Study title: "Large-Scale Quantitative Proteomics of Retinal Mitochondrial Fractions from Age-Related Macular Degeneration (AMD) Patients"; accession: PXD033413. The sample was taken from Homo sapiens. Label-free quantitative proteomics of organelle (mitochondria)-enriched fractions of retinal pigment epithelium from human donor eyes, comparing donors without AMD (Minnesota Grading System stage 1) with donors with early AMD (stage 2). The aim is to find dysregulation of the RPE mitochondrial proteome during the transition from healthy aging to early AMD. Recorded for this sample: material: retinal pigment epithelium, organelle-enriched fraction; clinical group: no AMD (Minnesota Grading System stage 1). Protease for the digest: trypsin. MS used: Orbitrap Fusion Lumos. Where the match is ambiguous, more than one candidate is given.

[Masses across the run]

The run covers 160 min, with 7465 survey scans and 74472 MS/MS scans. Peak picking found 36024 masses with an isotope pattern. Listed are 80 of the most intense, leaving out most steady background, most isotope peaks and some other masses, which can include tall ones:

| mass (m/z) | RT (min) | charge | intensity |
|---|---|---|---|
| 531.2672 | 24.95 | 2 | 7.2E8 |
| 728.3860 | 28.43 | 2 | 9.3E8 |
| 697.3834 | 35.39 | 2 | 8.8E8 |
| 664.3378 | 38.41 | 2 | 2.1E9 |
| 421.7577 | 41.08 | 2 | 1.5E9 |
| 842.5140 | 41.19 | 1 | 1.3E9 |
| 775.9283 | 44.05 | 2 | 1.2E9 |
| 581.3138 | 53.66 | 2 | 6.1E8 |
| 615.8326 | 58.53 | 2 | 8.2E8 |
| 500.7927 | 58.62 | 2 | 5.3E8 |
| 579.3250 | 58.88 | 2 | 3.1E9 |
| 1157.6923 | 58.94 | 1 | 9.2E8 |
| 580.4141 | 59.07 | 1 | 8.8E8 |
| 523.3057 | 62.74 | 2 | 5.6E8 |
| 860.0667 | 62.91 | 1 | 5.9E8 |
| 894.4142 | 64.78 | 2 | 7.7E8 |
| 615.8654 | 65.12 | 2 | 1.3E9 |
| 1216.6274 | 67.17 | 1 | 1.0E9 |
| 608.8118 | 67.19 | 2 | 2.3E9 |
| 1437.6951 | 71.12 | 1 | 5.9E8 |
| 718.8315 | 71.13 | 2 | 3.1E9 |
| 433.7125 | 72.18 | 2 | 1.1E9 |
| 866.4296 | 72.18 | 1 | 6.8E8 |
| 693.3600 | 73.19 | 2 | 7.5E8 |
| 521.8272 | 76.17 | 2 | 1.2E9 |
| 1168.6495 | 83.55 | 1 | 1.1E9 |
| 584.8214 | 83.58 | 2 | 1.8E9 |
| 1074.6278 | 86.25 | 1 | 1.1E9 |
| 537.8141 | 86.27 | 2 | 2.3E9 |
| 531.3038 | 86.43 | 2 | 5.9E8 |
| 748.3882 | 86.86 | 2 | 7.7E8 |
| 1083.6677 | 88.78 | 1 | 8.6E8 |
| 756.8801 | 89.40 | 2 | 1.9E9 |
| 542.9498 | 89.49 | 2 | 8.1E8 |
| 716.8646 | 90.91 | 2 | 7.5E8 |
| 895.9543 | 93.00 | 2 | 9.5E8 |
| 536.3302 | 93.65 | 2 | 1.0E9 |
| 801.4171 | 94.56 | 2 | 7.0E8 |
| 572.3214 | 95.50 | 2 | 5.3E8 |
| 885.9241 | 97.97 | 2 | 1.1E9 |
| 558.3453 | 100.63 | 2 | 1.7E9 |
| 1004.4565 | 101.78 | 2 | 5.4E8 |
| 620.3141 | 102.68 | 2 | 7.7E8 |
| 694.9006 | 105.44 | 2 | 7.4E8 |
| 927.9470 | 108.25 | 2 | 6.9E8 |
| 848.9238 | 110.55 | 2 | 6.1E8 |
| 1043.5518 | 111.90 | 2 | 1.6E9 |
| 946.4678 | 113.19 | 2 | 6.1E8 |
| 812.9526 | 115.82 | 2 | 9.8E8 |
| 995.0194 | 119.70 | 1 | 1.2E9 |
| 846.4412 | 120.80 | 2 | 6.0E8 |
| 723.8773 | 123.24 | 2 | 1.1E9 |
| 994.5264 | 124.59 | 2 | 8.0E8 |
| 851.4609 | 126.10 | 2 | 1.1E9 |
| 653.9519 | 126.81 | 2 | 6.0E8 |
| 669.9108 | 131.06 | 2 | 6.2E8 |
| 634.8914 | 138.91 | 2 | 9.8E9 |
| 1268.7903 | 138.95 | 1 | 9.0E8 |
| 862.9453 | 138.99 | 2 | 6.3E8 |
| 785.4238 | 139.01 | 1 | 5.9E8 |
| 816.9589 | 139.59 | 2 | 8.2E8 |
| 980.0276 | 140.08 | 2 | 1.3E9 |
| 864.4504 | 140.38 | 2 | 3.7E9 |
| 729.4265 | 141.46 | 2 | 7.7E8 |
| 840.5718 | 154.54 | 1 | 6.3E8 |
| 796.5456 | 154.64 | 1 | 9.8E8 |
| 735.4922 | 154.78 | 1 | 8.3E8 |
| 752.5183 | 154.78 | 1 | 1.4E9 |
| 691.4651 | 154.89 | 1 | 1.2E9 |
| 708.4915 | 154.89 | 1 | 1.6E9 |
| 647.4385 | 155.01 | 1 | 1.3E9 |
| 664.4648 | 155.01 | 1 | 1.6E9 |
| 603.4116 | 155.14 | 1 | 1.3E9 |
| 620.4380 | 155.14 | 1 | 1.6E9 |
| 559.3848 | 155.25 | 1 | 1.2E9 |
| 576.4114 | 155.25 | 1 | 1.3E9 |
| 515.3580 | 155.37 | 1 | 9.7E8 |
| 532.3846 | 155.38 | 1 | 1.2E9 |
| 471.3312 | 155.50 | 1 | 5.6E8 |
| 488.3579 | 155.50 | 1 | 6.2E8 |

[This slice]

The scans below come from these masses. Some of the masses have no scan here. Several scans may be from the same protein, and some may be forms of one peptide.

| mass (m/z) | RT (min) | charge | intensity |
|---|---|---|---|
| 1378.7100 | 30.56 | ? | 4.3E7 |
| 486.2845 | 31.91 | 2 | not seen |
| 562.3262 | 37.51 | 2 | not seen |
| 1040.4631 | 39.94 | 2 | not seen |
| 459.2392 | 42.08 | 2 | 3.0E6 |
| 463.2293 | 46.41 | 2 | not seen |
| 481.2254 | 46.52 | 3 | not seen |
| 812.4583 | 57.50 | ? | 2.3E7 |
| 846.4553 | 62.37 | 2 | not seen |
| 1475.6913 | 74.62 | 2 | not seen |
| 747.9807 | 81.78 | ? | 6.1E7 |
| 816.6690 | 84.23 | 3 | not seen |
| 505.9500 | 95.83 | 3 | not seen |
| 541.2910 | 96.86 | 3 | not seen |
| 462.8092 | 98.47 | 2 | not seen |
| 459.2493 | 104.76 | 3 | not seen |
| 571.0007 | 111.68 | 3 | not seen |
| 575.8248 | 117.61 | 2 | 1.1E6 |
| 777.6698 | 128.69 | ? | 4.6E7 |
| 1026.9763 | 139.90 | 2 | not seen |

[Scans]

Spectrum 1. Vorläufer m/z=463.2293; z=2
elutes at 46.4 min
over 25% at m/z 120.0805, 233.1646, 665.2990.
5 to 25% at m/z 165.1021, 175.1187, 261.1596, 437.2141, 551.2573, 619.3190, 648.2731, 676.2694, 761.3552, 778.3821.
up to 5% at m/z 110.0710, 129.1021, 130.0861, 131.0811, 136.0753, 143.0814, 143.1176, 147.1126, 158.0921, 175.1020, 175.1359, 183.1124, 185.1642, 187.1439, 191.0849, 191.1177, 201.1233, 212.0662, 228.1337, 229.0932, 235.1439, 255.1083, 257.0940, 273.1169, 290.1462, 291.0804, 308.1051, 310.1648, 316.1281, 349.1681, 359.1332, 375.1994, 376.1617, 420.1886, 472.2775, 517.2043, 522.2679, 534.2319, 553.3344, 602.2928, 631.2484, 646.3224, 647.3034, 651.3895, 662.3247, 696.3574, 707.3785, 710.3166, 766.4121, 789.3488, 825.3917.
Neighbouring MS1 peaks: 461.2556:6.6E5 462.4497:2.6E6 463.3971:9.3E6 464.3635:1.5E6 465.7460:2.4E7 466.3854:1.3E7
Peak identities:
- 175.1187: y1
- 290.1462: y2
- 437.2141: y3
- 551.2573: y4
- 665.2990: y5
- 778.3821: y6
- 261.1596: b2
- 375.1994: b3
- 158.0921: y1-NH3
- 273.1169: y2-NH3
- 420.1886: y3-NH3
- 534.2319: y4-NH3
- 648.2731: y5-NH3
- 761.3552: y6-NH3
- 233.1646: a2
- 228.1337: internal-LN
- 229.0932: internal-NN
- 376.1617: internal-NNF
- 120.0805: Imm-F
Ranked matches:
1. FLNNFDR	0.99
Protein: 1,4-alpha-glucan-branching enzyme (GBE1, Q04446)

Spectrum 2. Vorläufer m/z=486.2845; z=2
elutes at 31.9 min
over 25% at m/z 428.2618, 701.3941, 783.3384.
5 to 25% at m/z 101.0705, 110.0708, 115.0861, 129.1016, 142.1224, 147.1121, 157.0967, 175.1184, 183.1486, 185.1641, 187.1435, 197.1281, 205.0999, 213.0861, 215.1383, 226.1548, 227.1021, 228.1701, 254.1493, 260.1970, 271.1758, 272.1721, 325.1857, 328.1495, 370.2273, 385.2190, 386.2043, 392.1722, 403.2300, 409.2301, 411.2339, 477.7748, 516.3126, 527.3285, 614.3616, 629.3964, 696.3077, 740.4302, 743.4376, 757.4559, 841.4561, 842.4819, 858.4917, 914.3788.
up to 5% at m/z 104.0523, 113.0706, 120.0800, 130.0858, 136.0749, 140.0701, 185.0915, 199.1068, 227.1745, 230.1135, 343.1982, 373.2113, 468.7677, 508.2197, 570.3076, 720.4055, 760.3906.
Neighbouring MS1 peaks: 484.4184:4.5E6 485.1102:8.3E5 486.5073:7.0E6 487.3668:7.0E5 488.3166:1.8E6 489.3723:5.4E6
Peak identities:
- 147.1121: y1
- 403.2300: y3
- 516.3126: y4
- 743.4376: y6
- 858.4917: y7
- 129.1016: y1-H2O
- 130.0858: y1-NH3
- 385.2190: y3-H2O
- 386.2043: y3-NH3
- 841.4561: y7-NH3
- 477.7748: precursor-NH3++
- 101.0705: Imm-Q
Ranked matches:
1. LDARIQQK	0.90
Protein: Etoposide-induced protein 2.4 homolog (EI24, O14681)
Another precursor seems to contribute: ETVITMSGDDHPR/3 at m/z 486.56, with y1 175.1184, y2 272.1721, y3 409.2301, y6 696.3077, y7 783.3384, y8 914.3788

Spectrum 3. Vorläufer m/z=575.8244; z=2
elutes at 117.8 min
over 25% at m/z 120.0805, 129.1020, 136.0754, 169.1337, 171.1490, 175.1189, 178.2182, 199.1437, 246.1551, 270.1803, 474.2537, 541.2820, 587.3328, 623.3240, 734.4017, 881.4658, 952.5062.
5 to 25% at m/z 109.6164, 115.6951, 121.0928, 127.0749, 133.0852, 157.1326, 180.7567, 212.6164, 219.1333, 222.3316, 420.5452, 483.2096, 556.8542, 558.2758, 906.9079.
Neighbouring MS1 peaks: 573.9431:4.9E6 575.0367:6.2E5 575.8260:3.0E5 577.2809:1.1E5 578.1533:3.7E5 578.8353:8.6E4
Peak identities:
- 175.1189: y1
- 246.1551: y2
- 474.2537: y4
- 587.3328: y5
- 734.4017: y6
- 881.4658: y7
- 952.5062: y8
- 199.1437: b2
- 270.1803: b3
- 171.1490: a2
- 120.0805: Imm-F
Ranked matches:
1. VVAFFIMPAR	0.99
Protein: Glycogen [starch] synthase, muscle (GYS1, P13807)

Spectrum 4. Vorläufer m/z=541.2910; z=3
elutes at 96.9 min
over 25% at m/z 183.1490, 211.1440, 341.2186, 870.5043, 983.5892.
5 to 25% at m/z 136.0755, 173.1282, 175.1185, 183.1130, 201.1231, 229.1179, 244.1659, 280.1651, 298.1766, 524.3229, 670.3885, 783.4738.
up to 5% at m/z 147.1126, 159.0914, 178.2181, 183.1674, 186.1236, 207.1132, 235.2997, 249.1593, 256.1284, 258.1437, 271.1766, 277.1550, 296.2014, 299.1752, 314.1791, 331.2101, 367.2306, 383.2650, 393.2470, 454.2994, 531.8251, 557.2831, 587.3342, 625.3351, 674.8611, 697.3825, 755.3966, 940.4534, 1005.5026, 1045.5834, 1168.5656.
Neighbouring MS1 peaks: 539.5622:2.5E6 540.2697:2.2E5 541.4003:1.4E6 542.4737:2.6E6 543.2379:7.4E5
Peak identities:
- 147.1126: y1
- 244.1659: y2
- 341.2186: y3
- 454.2994: y4
- 1045.5834: y8
- 587.3342: y9++
- 697.3825: y11++
- 229.1179: b2
- 1005.5026: b8
- 1168.5656: b9
- 201.1231: a2
- 136.0755: Imm-Y
- 159.0914: Imm-W
Ranked matches:
1. LDYGKWELYIPPK	0.99
Protein: 1,4-alpha-glucan-branching enzyme (GBE1, Q04446)

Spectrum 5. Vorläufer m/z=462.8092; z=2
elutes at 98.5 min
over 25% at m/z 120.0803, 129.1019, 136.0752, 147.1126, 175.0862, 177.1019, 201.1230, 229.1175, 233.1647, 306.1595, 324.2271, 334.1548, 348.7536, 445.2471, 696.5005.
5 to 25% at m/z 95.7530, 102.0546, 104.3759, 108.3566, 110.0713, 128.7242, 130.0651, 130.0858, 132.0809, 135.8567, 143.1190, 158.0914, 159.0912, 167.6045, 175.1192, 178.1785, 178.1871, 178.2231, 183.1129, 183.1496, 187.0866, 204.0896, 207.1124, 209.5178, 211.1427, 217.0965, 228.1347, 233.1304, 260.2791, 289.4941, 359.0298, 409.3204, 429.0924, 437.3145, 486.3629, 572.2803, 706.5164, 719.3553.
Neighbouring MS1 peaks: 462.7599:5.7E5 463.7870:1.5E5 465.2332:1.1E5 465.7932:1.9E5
Peak identities:
- 147.1126: y1
- 486.3629: y4
- 696.5005: y6
- 348.7536: y6++
- 229.1175: b2
- 129.1019: y1-H2O
- 130.0858: y1-NH3
- 201.1230: a2
- 324.2271: internal-PLL
- 437.3145: internal-PLLL
- 102.0546: Imm-E
Ranked matches:
1. VEPLLLLK	0.85
2. another sequence or form	0.15
Protein: BLOC-3 complex member HPS4 (HPS4, Q9NQG7)

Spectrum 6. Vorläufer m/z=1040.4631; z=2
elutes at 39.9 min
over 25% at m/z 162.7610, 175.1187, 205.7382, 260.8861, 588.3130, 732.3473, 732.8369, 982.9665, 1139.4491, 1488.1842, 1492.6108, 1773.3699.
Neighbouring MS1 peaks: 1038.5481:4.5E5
Peak identities:
- 175.1187: y1
- 588.3130: y5
- 732.3473: y13++
- 982.9665: y18++
- 1492.6108: b14
Ranked matches:
1. DSGLEDGRESPSFDTPSQR	0.60
2. another sequence or form	0.40
Protein: Sodium-driven chloride bicarbonate exchanger (SLC4A10, Q6U841), if the peptide is right

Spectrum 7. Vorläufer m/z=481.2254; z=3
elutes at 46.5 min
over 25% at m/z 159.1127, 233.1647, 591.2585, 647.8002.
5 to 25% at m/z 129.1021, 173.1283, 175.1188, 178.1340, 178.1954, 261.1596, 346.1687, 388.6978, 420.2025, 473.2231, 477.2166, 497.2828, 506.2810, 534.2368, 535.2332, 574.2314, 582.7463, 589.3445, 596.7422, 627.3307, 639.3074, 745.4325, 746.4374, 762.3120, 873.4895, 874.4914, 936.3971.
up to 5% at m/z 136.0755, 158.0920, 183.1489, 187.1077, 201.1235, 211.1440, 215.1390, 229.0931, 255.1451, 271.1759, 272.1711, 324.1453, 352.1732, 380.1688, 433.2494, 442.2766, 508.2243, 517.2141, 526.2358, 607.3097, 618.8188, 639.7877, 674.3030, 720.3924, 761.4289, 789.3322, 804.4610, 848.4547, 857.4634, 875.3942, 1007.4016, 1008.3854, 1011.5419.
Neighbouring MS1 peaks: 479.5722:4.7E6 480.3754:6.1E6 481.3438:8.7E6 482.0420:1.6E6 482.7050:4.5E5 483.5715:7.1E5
Peak identities:
- 175.1188: y1
- 420.2025: y3
- 535.2332: y4
- 346.1687: y5++
- 477.2166: y7++
- 534.2368: y8++
- 591.2585: y9++
- 647.8002: y10++
- 261.1596: b2
- 158.0920: y1-NH3
- 517.2141: y4-H2O
- 674.3030: y5-NH3
- 789.3322: y6-NH3
- 936.3971: y7-NH3
- 582.7463: y9-NH3++
- 233.1647: a2
- 229.0931: internal-NN
Ranked matches:
1. FLNNFDRDMNR	0.99
Protein: 1,4-alpha-glucan-branching enzyme (GBE1, Q04446)

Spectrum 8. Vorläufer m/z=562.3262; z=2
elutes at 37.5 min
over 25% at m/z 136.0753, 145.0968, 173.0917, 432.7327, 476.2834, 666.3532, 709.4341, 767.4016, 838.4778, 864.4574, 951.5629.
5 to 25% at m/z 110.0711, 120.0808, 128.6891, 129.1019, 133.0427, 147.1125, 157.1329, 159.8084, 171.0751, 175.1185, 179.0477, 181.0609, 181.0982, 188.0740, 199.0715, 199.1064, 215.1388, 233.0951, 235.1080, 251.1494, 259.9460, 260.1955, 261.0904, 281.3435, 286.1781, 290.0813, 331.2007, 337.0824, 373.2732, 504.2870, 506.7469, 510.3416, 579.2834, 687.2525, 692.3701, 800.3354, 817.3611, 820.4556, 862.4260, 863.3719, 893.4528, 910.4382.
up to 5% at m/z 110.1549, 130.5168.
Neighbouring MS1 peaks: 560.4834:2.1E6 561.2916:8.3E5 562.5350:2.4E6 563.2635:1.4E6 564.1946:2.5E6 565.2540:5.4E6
Peak identities:
- 147.1125: y1
- 260.1955: y2
- 510.3416: y4
- 709.4341: y6
- 838.4778: y7
- 951.5629: y8
- 476.2834: y8++
- 173.0917: b2
- 286.1781: b3
- 864.4574: b8
- 432.7327: b8++
- 129.1019: y1-H2O
- 145.0968: a2
- 251.1494: internal-HL
- 110.0711: Imm-H
Ranked matches:
1. TAIEAQHLLK	0.99
Protein: Glycogen [starch] synthase, muscle (GYS1, P13807)

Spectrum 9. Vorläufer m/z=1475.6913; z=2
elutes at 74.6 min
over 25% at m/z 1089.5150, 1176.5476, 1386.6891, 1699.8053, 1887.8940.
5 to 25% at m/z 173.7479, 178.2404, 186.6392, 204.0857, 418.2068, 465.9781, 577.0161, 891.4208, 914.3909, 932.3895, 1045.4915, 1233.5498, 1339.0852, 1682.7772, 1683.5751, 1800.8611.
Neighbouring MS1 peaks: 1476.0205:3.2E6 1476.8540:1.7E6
Peak identities:
- 418.2068: y3
- 891.4208: y8
- 1089.5150: y10
- 1176.5476: y11
- 1386.6891: y13
- 1699.8053: y16
- 1800.8611: y17
- 1887.8940: y18
- 1682.7772: y16-NH3
- 932.3895: b10-H2O
- 1045.4915: b11-H2O
- 1233.5498: b13-H2O
Ranked matches:
1. NSVDTATSSSLSTPSEPLSPTSSLGEERN	0.90
Protein: Glycogen [starch] synthase, muscle (GYS1, P13807)

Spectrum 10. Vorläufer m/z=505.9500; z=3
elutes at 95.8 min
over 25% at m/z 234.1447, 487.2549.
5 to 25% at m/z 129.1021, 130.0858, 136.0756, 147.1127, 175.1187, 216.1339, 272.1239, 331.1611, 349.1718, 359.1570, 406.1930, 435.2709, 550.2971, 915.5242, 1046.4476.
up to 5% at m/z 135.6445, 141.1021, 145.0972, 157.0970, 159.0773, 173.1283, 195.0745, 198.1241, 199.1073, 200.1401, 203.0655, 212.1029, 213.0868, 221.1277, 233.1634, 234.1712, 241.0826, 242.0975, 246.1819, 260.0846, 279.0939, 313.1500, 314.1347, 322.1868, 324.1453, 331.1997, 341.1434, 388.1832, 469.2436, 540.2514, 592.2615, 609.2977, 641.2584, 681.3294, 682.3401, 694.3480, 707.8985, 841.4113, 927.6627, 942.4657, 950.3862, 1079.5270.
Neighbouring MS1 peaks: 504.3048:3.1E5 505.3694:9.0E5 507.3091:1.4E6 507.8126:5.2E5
Peak identities:
- 147.1127: y1
- 234.1447: y2
- 331.1997: y3
- 915.5242: y8
- 707.8985: y13++
- 159.0773: b2
- 129.1021: y1-H2O
- 130.0858: y1-NH3
- 216.1339: y2-H2O
- 157.0970: y3-H2O++
Ranked matches:
1. TGESILSLLRDPSK	0.90
Protein: Dol-P-Man:Man(5)GlcNAc(2)-PP-Dol alpha-1,3-mannosyltransferase (ALG3, Q92685)

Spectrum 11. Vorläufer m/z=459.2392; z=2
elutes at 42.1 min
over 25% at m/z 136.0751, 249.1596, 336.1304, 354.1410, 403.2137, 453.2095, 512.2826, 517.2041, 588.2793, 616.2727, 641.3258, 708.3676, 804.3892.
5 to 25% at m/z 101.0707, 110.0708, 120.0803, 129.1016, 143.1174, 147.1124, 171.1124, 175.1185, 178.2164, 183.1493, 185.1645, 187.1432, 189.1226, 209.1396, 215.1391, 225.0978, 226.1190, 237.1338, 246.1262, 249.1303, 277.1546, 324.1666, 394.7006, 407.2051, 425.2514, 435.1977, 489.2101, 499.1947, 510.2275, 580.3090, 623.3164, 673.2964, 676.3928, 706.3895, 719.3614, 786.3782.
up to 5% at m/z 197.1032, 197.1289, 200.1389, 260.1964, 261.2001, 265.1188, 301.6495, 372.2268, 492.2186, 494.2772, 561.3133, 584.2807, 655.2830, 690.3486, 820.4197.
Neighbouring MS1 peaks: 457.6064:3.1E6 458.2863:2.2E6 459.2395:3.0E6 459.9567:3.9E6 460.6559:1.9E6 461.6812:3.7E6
Peak identities:
- 189.1226: y2
- 425.2514: y4
- 512.2826: y5
- 641.3258: y6
- 804.3892: y7
- 277.1546: b2
- 786.3782: b7
- 171.1124: y2-H2O
- 494.2772: y5-H2O
- 623.3164: y6-H2O
- 249.1596: a2
- 324.1666: internal-SHV
- 336.1304: internal-ESH-H2O
- 354.1410: internal-ESH
- 453.2095: internal-ESHV
- 517.2041: internal-YESH
- 110.0708: Imm-H
- 136.0751: Imm-Y
Ranked matches:
1. IYESHVGI	0.99
Protein: 1,4-alpha-glucan-branching enzyme (GBE1, Q04446)

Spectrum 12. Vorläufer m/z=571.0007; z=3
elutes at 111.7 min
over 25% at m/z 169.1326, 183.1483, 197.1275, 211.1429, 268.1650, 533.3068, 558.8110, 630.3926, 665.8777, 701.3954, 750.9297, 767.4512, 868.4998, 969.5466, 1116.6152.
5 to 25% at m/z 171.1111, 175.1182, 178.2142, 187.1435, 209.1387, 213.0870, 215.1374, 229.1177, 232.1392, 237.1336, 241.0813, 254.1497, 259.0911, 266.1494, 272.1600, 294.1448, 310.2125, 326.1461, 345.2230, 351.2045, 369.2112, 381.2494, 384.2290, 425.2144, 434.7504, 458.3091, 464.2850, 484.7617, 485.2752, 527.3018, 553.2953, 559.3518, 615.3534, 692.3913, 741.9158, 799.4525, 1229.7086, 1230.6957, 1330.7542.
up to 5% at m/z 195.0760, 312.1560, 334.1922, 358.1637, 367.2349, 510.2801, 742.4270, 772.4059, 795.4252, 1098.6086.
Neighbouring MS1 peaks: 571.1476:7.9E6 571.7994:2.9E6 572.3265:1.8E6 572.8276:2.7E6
Peak identities:
- 175.1182: y1
- 232.1392: y2
- 345.2230: y3
- 458.3091: y4
- 559.3518: y5
- 630.3926: y6
- 767.4512: y7
- 384.2290: y7++
- 868.4998: y8
- 434.7504: y8++
- 969.5466: y9
- 485.2752: y9++
- 1116.6152: y10
- 558.8110: y10++
- 1229.7086: y11
- 615.3534: y11++
- 1330.7542: y12
- 665.8777: y12++
- 701.3954: y13++
- 750.9297: y14++
- 799.4525: y15++
- 533.3068: y15+++
- 211.1429: b2
- 310.2125: b3
- 381.2494: b4
- 1098.6086: y10-H2O
- 692.3913: y13-H2O++
- 464.2850: b5-H2O
- 183.1483: a2
- 169.1326: internal-PV-CO
- 171.1111: internal-VA
- 187.1435: internal-TI-CO
- 197.1275: internal-PV
- 215.1374: internal-TI
- 254.1497: internal-VAT-H2O
- 268.1650: internal-PVA
- 272.1600: internal-VAT
- 369.2112: internal-PVAT
Ranked matches:
1. LPVATIFTTHATLLGR	0.99
Protein: Glycogen [starch] synthase, muscle (GYS1, P13807)

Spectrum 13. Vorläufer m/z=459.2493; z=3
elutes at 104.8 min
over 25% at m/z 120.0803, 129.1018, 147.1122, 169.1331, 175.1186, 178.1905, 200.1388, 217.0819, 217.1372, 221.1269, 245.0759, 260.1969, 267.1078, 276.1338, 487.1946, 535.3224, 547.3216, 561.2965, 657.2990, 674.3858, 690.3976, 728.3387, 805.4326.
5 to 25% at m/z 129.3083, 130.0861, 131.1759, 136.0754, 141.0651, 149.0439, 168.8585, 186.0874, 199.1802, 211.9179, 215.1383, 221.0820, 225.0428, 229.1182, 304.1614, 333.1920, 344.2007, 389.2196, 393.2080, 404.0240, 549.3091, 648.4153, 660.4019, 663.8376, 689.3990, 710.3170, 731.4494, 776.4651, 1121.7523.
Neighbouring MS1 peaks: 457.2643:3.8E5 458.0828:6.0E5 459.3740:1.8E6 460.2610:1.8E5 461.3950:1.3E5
Peak identities:
- 147.1122: y1
- 260.1969: y2
- 535.3224: y5
- 648.4153: y6
- 776.4651: y8
- 267.1078: b2
- 487.1946: b4
- 657.2990: b6
- 728.3387: b7
- 129.1018: y1-H2O
- 130.0861: y1-NH3
- 710.3170: b7-H2O
- 276.1338: internal-GAF
- 389.2196: internal-IGAF
- 120.0803: Imm-F
- 136.0754: Imm-Y
Ranked matches:
1. HEGYLGAIGAFLK	0.99
Protein: 4'-phosphopantetheine phosphatase (PANK4, Q9NVE7)

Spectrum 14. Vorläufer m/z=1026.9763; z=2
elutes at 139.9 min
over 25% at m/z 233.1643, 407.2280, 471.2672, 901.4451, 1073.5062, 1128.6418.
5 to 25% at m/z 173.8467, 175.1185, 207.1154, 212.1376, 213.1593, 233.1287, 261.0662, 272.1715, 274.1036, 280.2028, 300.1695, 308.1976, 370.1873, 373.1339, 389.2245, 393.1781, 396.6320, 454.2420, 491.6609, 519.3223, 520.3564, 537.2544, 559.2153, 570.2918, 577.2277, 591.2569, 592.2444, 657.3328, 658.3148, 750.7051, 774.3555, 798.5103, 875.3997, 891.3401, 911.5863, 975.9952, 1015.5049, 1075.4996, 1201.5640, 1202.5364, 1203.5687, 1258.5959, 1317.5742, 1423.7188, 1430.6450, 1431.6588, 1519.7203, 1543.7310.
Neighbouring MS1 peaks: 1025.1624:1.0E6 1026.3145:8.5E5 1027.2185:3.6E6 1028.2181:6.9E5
Peak identities:
- 407.2280: y3
- 570.2918: y4
- 657.3328: y5
- 901.4451: y7
- 1015.5049: y8
- 1201.5640: y9
- 1258.5959: y10
- 1519.7203: y12
- 233.1643: a2
- 274.1036: internal-TGD
Ranked matches:
1. FLTGDFNGWNPFSYPYK	0.99
Protein: 1,4-alpha-glucan-branching enzyme (GBE1, Q04446)

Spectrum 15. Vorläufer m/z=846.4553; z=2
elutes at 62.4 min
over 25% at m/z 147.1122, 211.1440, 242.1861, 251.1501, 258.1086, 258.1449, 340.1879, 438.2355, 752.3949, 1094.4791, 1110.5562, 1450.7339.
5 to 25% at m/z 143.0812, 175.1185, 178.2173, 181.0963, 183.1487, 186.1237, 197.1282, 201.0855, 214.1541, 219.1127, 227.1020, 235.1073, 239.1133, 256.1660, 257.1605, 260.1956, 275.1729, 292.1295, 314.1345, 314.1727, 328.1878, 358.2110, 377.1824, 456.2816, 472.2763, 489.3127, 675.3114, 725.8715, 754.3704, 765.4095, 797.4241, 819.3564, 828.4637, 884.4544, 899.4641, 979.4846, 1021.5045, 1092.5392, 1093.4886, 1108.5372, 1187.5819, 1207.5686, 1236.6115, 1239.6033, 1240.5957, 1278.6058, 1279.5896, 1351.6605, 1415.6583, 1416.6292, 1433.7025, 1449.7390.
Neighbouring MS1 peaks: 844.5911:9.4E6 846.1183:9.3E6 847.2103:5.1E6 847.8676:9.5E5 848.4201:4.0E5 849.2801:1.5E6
Peak identities:
- 147.1122: y1
- 260.1956: y2
- 765.4095: y6
- 979.4846: y8
- 1108.5372: y9
- 1236.6115: y10
- 1351.6605: y11
- 1450.7339: y12
- 725.8715: y12++
- 242.1861: b2
- 456.2816: b4
- 1433.7025: y12-NH3
Ranked matches:
1. LKVDKEDVMTC[+57.0215]LIK	0.99
Protein: 4'-phosphopantetheine phosphatase (PANK4, Q9NVE7)

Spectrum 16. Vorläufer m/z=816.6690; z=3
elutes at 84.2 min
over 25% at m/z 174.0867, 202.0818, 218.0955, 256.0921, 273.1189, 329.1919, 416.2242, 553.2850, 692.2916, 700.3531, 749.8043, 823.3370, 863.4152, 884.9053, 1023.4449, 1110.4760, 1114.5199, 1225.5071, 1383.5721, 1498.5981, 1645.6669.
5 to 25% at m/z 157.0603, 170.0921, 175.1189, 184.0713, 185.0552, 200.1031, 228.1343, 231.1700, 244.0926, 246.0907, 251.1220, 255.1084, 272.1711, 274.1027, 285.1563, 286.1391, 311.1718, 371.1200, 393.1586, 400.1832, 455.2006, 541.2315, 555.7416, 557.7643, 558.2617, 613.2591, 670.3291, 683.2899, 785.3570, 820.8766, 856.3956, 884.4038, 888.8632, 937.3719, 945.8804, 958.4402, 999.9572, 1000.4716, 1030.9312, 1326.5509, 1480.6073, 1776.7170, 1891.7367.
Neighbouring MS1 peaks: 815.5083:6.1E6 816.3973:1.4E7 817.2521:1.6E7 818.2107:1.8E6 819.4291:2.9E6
Peak identities:
- 175.1189: y1
- 272.1711: y2
- 329.1919: y3
- 416.2242: y4
- 553.2850: y5
- 700.3531: y6
- 863.4152: y7
- 1023.4449: y8
- 1110.4760: y9
- 555.7416: y9++
- 1225.5071: y10
- 613.2591: y10++
- 1326.5509: y11
- 1383.5721: y12
- 692.2916: y12++
- 1498.5981: y13
- 749.8043: y13++
- 1645.6669: y14
- 823.3370: y14++
- 1776.7170: y15
- 888.8632: y15++
- 945.8804: y16++
- 1030.9312: y18++
- 202.0818: b2
- 273.1189: b3
- 200.1031: y4-NH3++
- 683.2899: y12-H2O++
- 937.3719: y16-NH3++
- 184.0713: b2-H2O
- 185.0552: b2-NH3
- 255.1084: b3-H2O
- 256.0921: b3-NH3
- 371.1200: b4-NH3
- 174.0867: a2
- 218.0955: internal-NM-CO
- 228.1343: internal-LN
- 244.0926: internal-ADG
- 246.0907: internal-NM
- 274.1027: internal-SAD
- 285.1563: internal-GLN
- 286.1391: internal-DGL
- 393.1586: internal-NMF
- 400.1832: internal-DGLN
Ranked matches:
1. NSADGLNMFDGTDSC[+57.0215]YFHSGPR	0.99
Protein: 1,4-alpha-glucan-branching enzyme (GBE1, Q04446)

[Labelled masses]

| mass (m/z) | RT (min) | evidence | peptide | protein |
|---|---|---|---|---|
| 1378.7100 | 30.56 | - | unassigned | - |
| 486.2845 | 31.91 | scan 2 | LDARIQQK | EI24 |
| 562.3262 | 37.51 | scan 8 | TAIEAQHLLK | GYS1 |
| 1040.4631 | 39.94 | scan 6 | DSGLEDGRESPSFDTPSQR (uncertain) | SLC4A10, if the peptide is right |
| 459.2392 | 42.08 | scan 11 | IYESHVGI | GBE1 |
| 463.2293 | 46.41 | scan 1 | FLNNFDR | GBE1 |
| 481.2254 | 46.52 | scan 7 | FLNNFDRDMNR | GBE1 |
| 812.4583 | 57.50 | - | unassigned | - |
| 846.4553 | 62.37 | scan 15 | LKVDKEDVMTC[+57.0215]LIK | PANK4 |
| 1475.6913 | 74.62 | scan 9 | NSVDTATSSSLSTPSEPLSPTSSLGEERN | GYS1 |
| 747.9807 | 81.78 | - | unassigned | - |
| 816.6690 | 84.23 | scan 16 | NSADGLNMFDGTDSC[+57.0215]YFHSGPR | GBE1 |
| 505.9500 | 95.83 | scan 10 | TGESILSLLRDPSK | ALG3 |
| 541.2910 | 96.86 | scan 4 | LDYGKWELYIPPK | GBE1 |
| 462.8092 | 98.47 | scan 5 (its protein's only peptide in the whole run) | VEPLLLLK | HPS4 (rests on one peptide) |
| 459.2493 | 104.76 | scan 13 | HEGYLGAIGAFLK | PANK4 |
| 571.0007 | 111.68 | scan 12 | LPVATIFTTHATLLGR | GYS1 |
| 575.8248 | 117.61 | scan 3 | VVAFFIMPAR | GYS1 |
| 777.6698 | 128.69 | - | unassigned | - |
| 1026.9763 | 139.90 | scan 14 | FLTGDFNGWNPFSYPYK | GBE1 |

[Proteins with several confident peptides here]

- Scans 1, 4, 7, 11, 14 and 16: 6 peptides of 1,4-alpha-glucan-branching enzyme (GBE1, Q04446). These scans cover residues 99-115, 117-129, 199-206, 295-316 and 579-589 of its 702 residues.
- Scans 3, 8, 9 and 12: 4 peptides of Glycogen [starch] synthase, muscle (GYS1, P13807). These scans cover residues 196-211, 262-271, 362-371 and 709-737 of its 737 residues.
- Scans 13 and 15: 2 peptides of 4'-phosphopantetheine phosphatase (PANK4, Q9NVE7). These scans cover residues 140-153 and 355-367 of its 773 residues.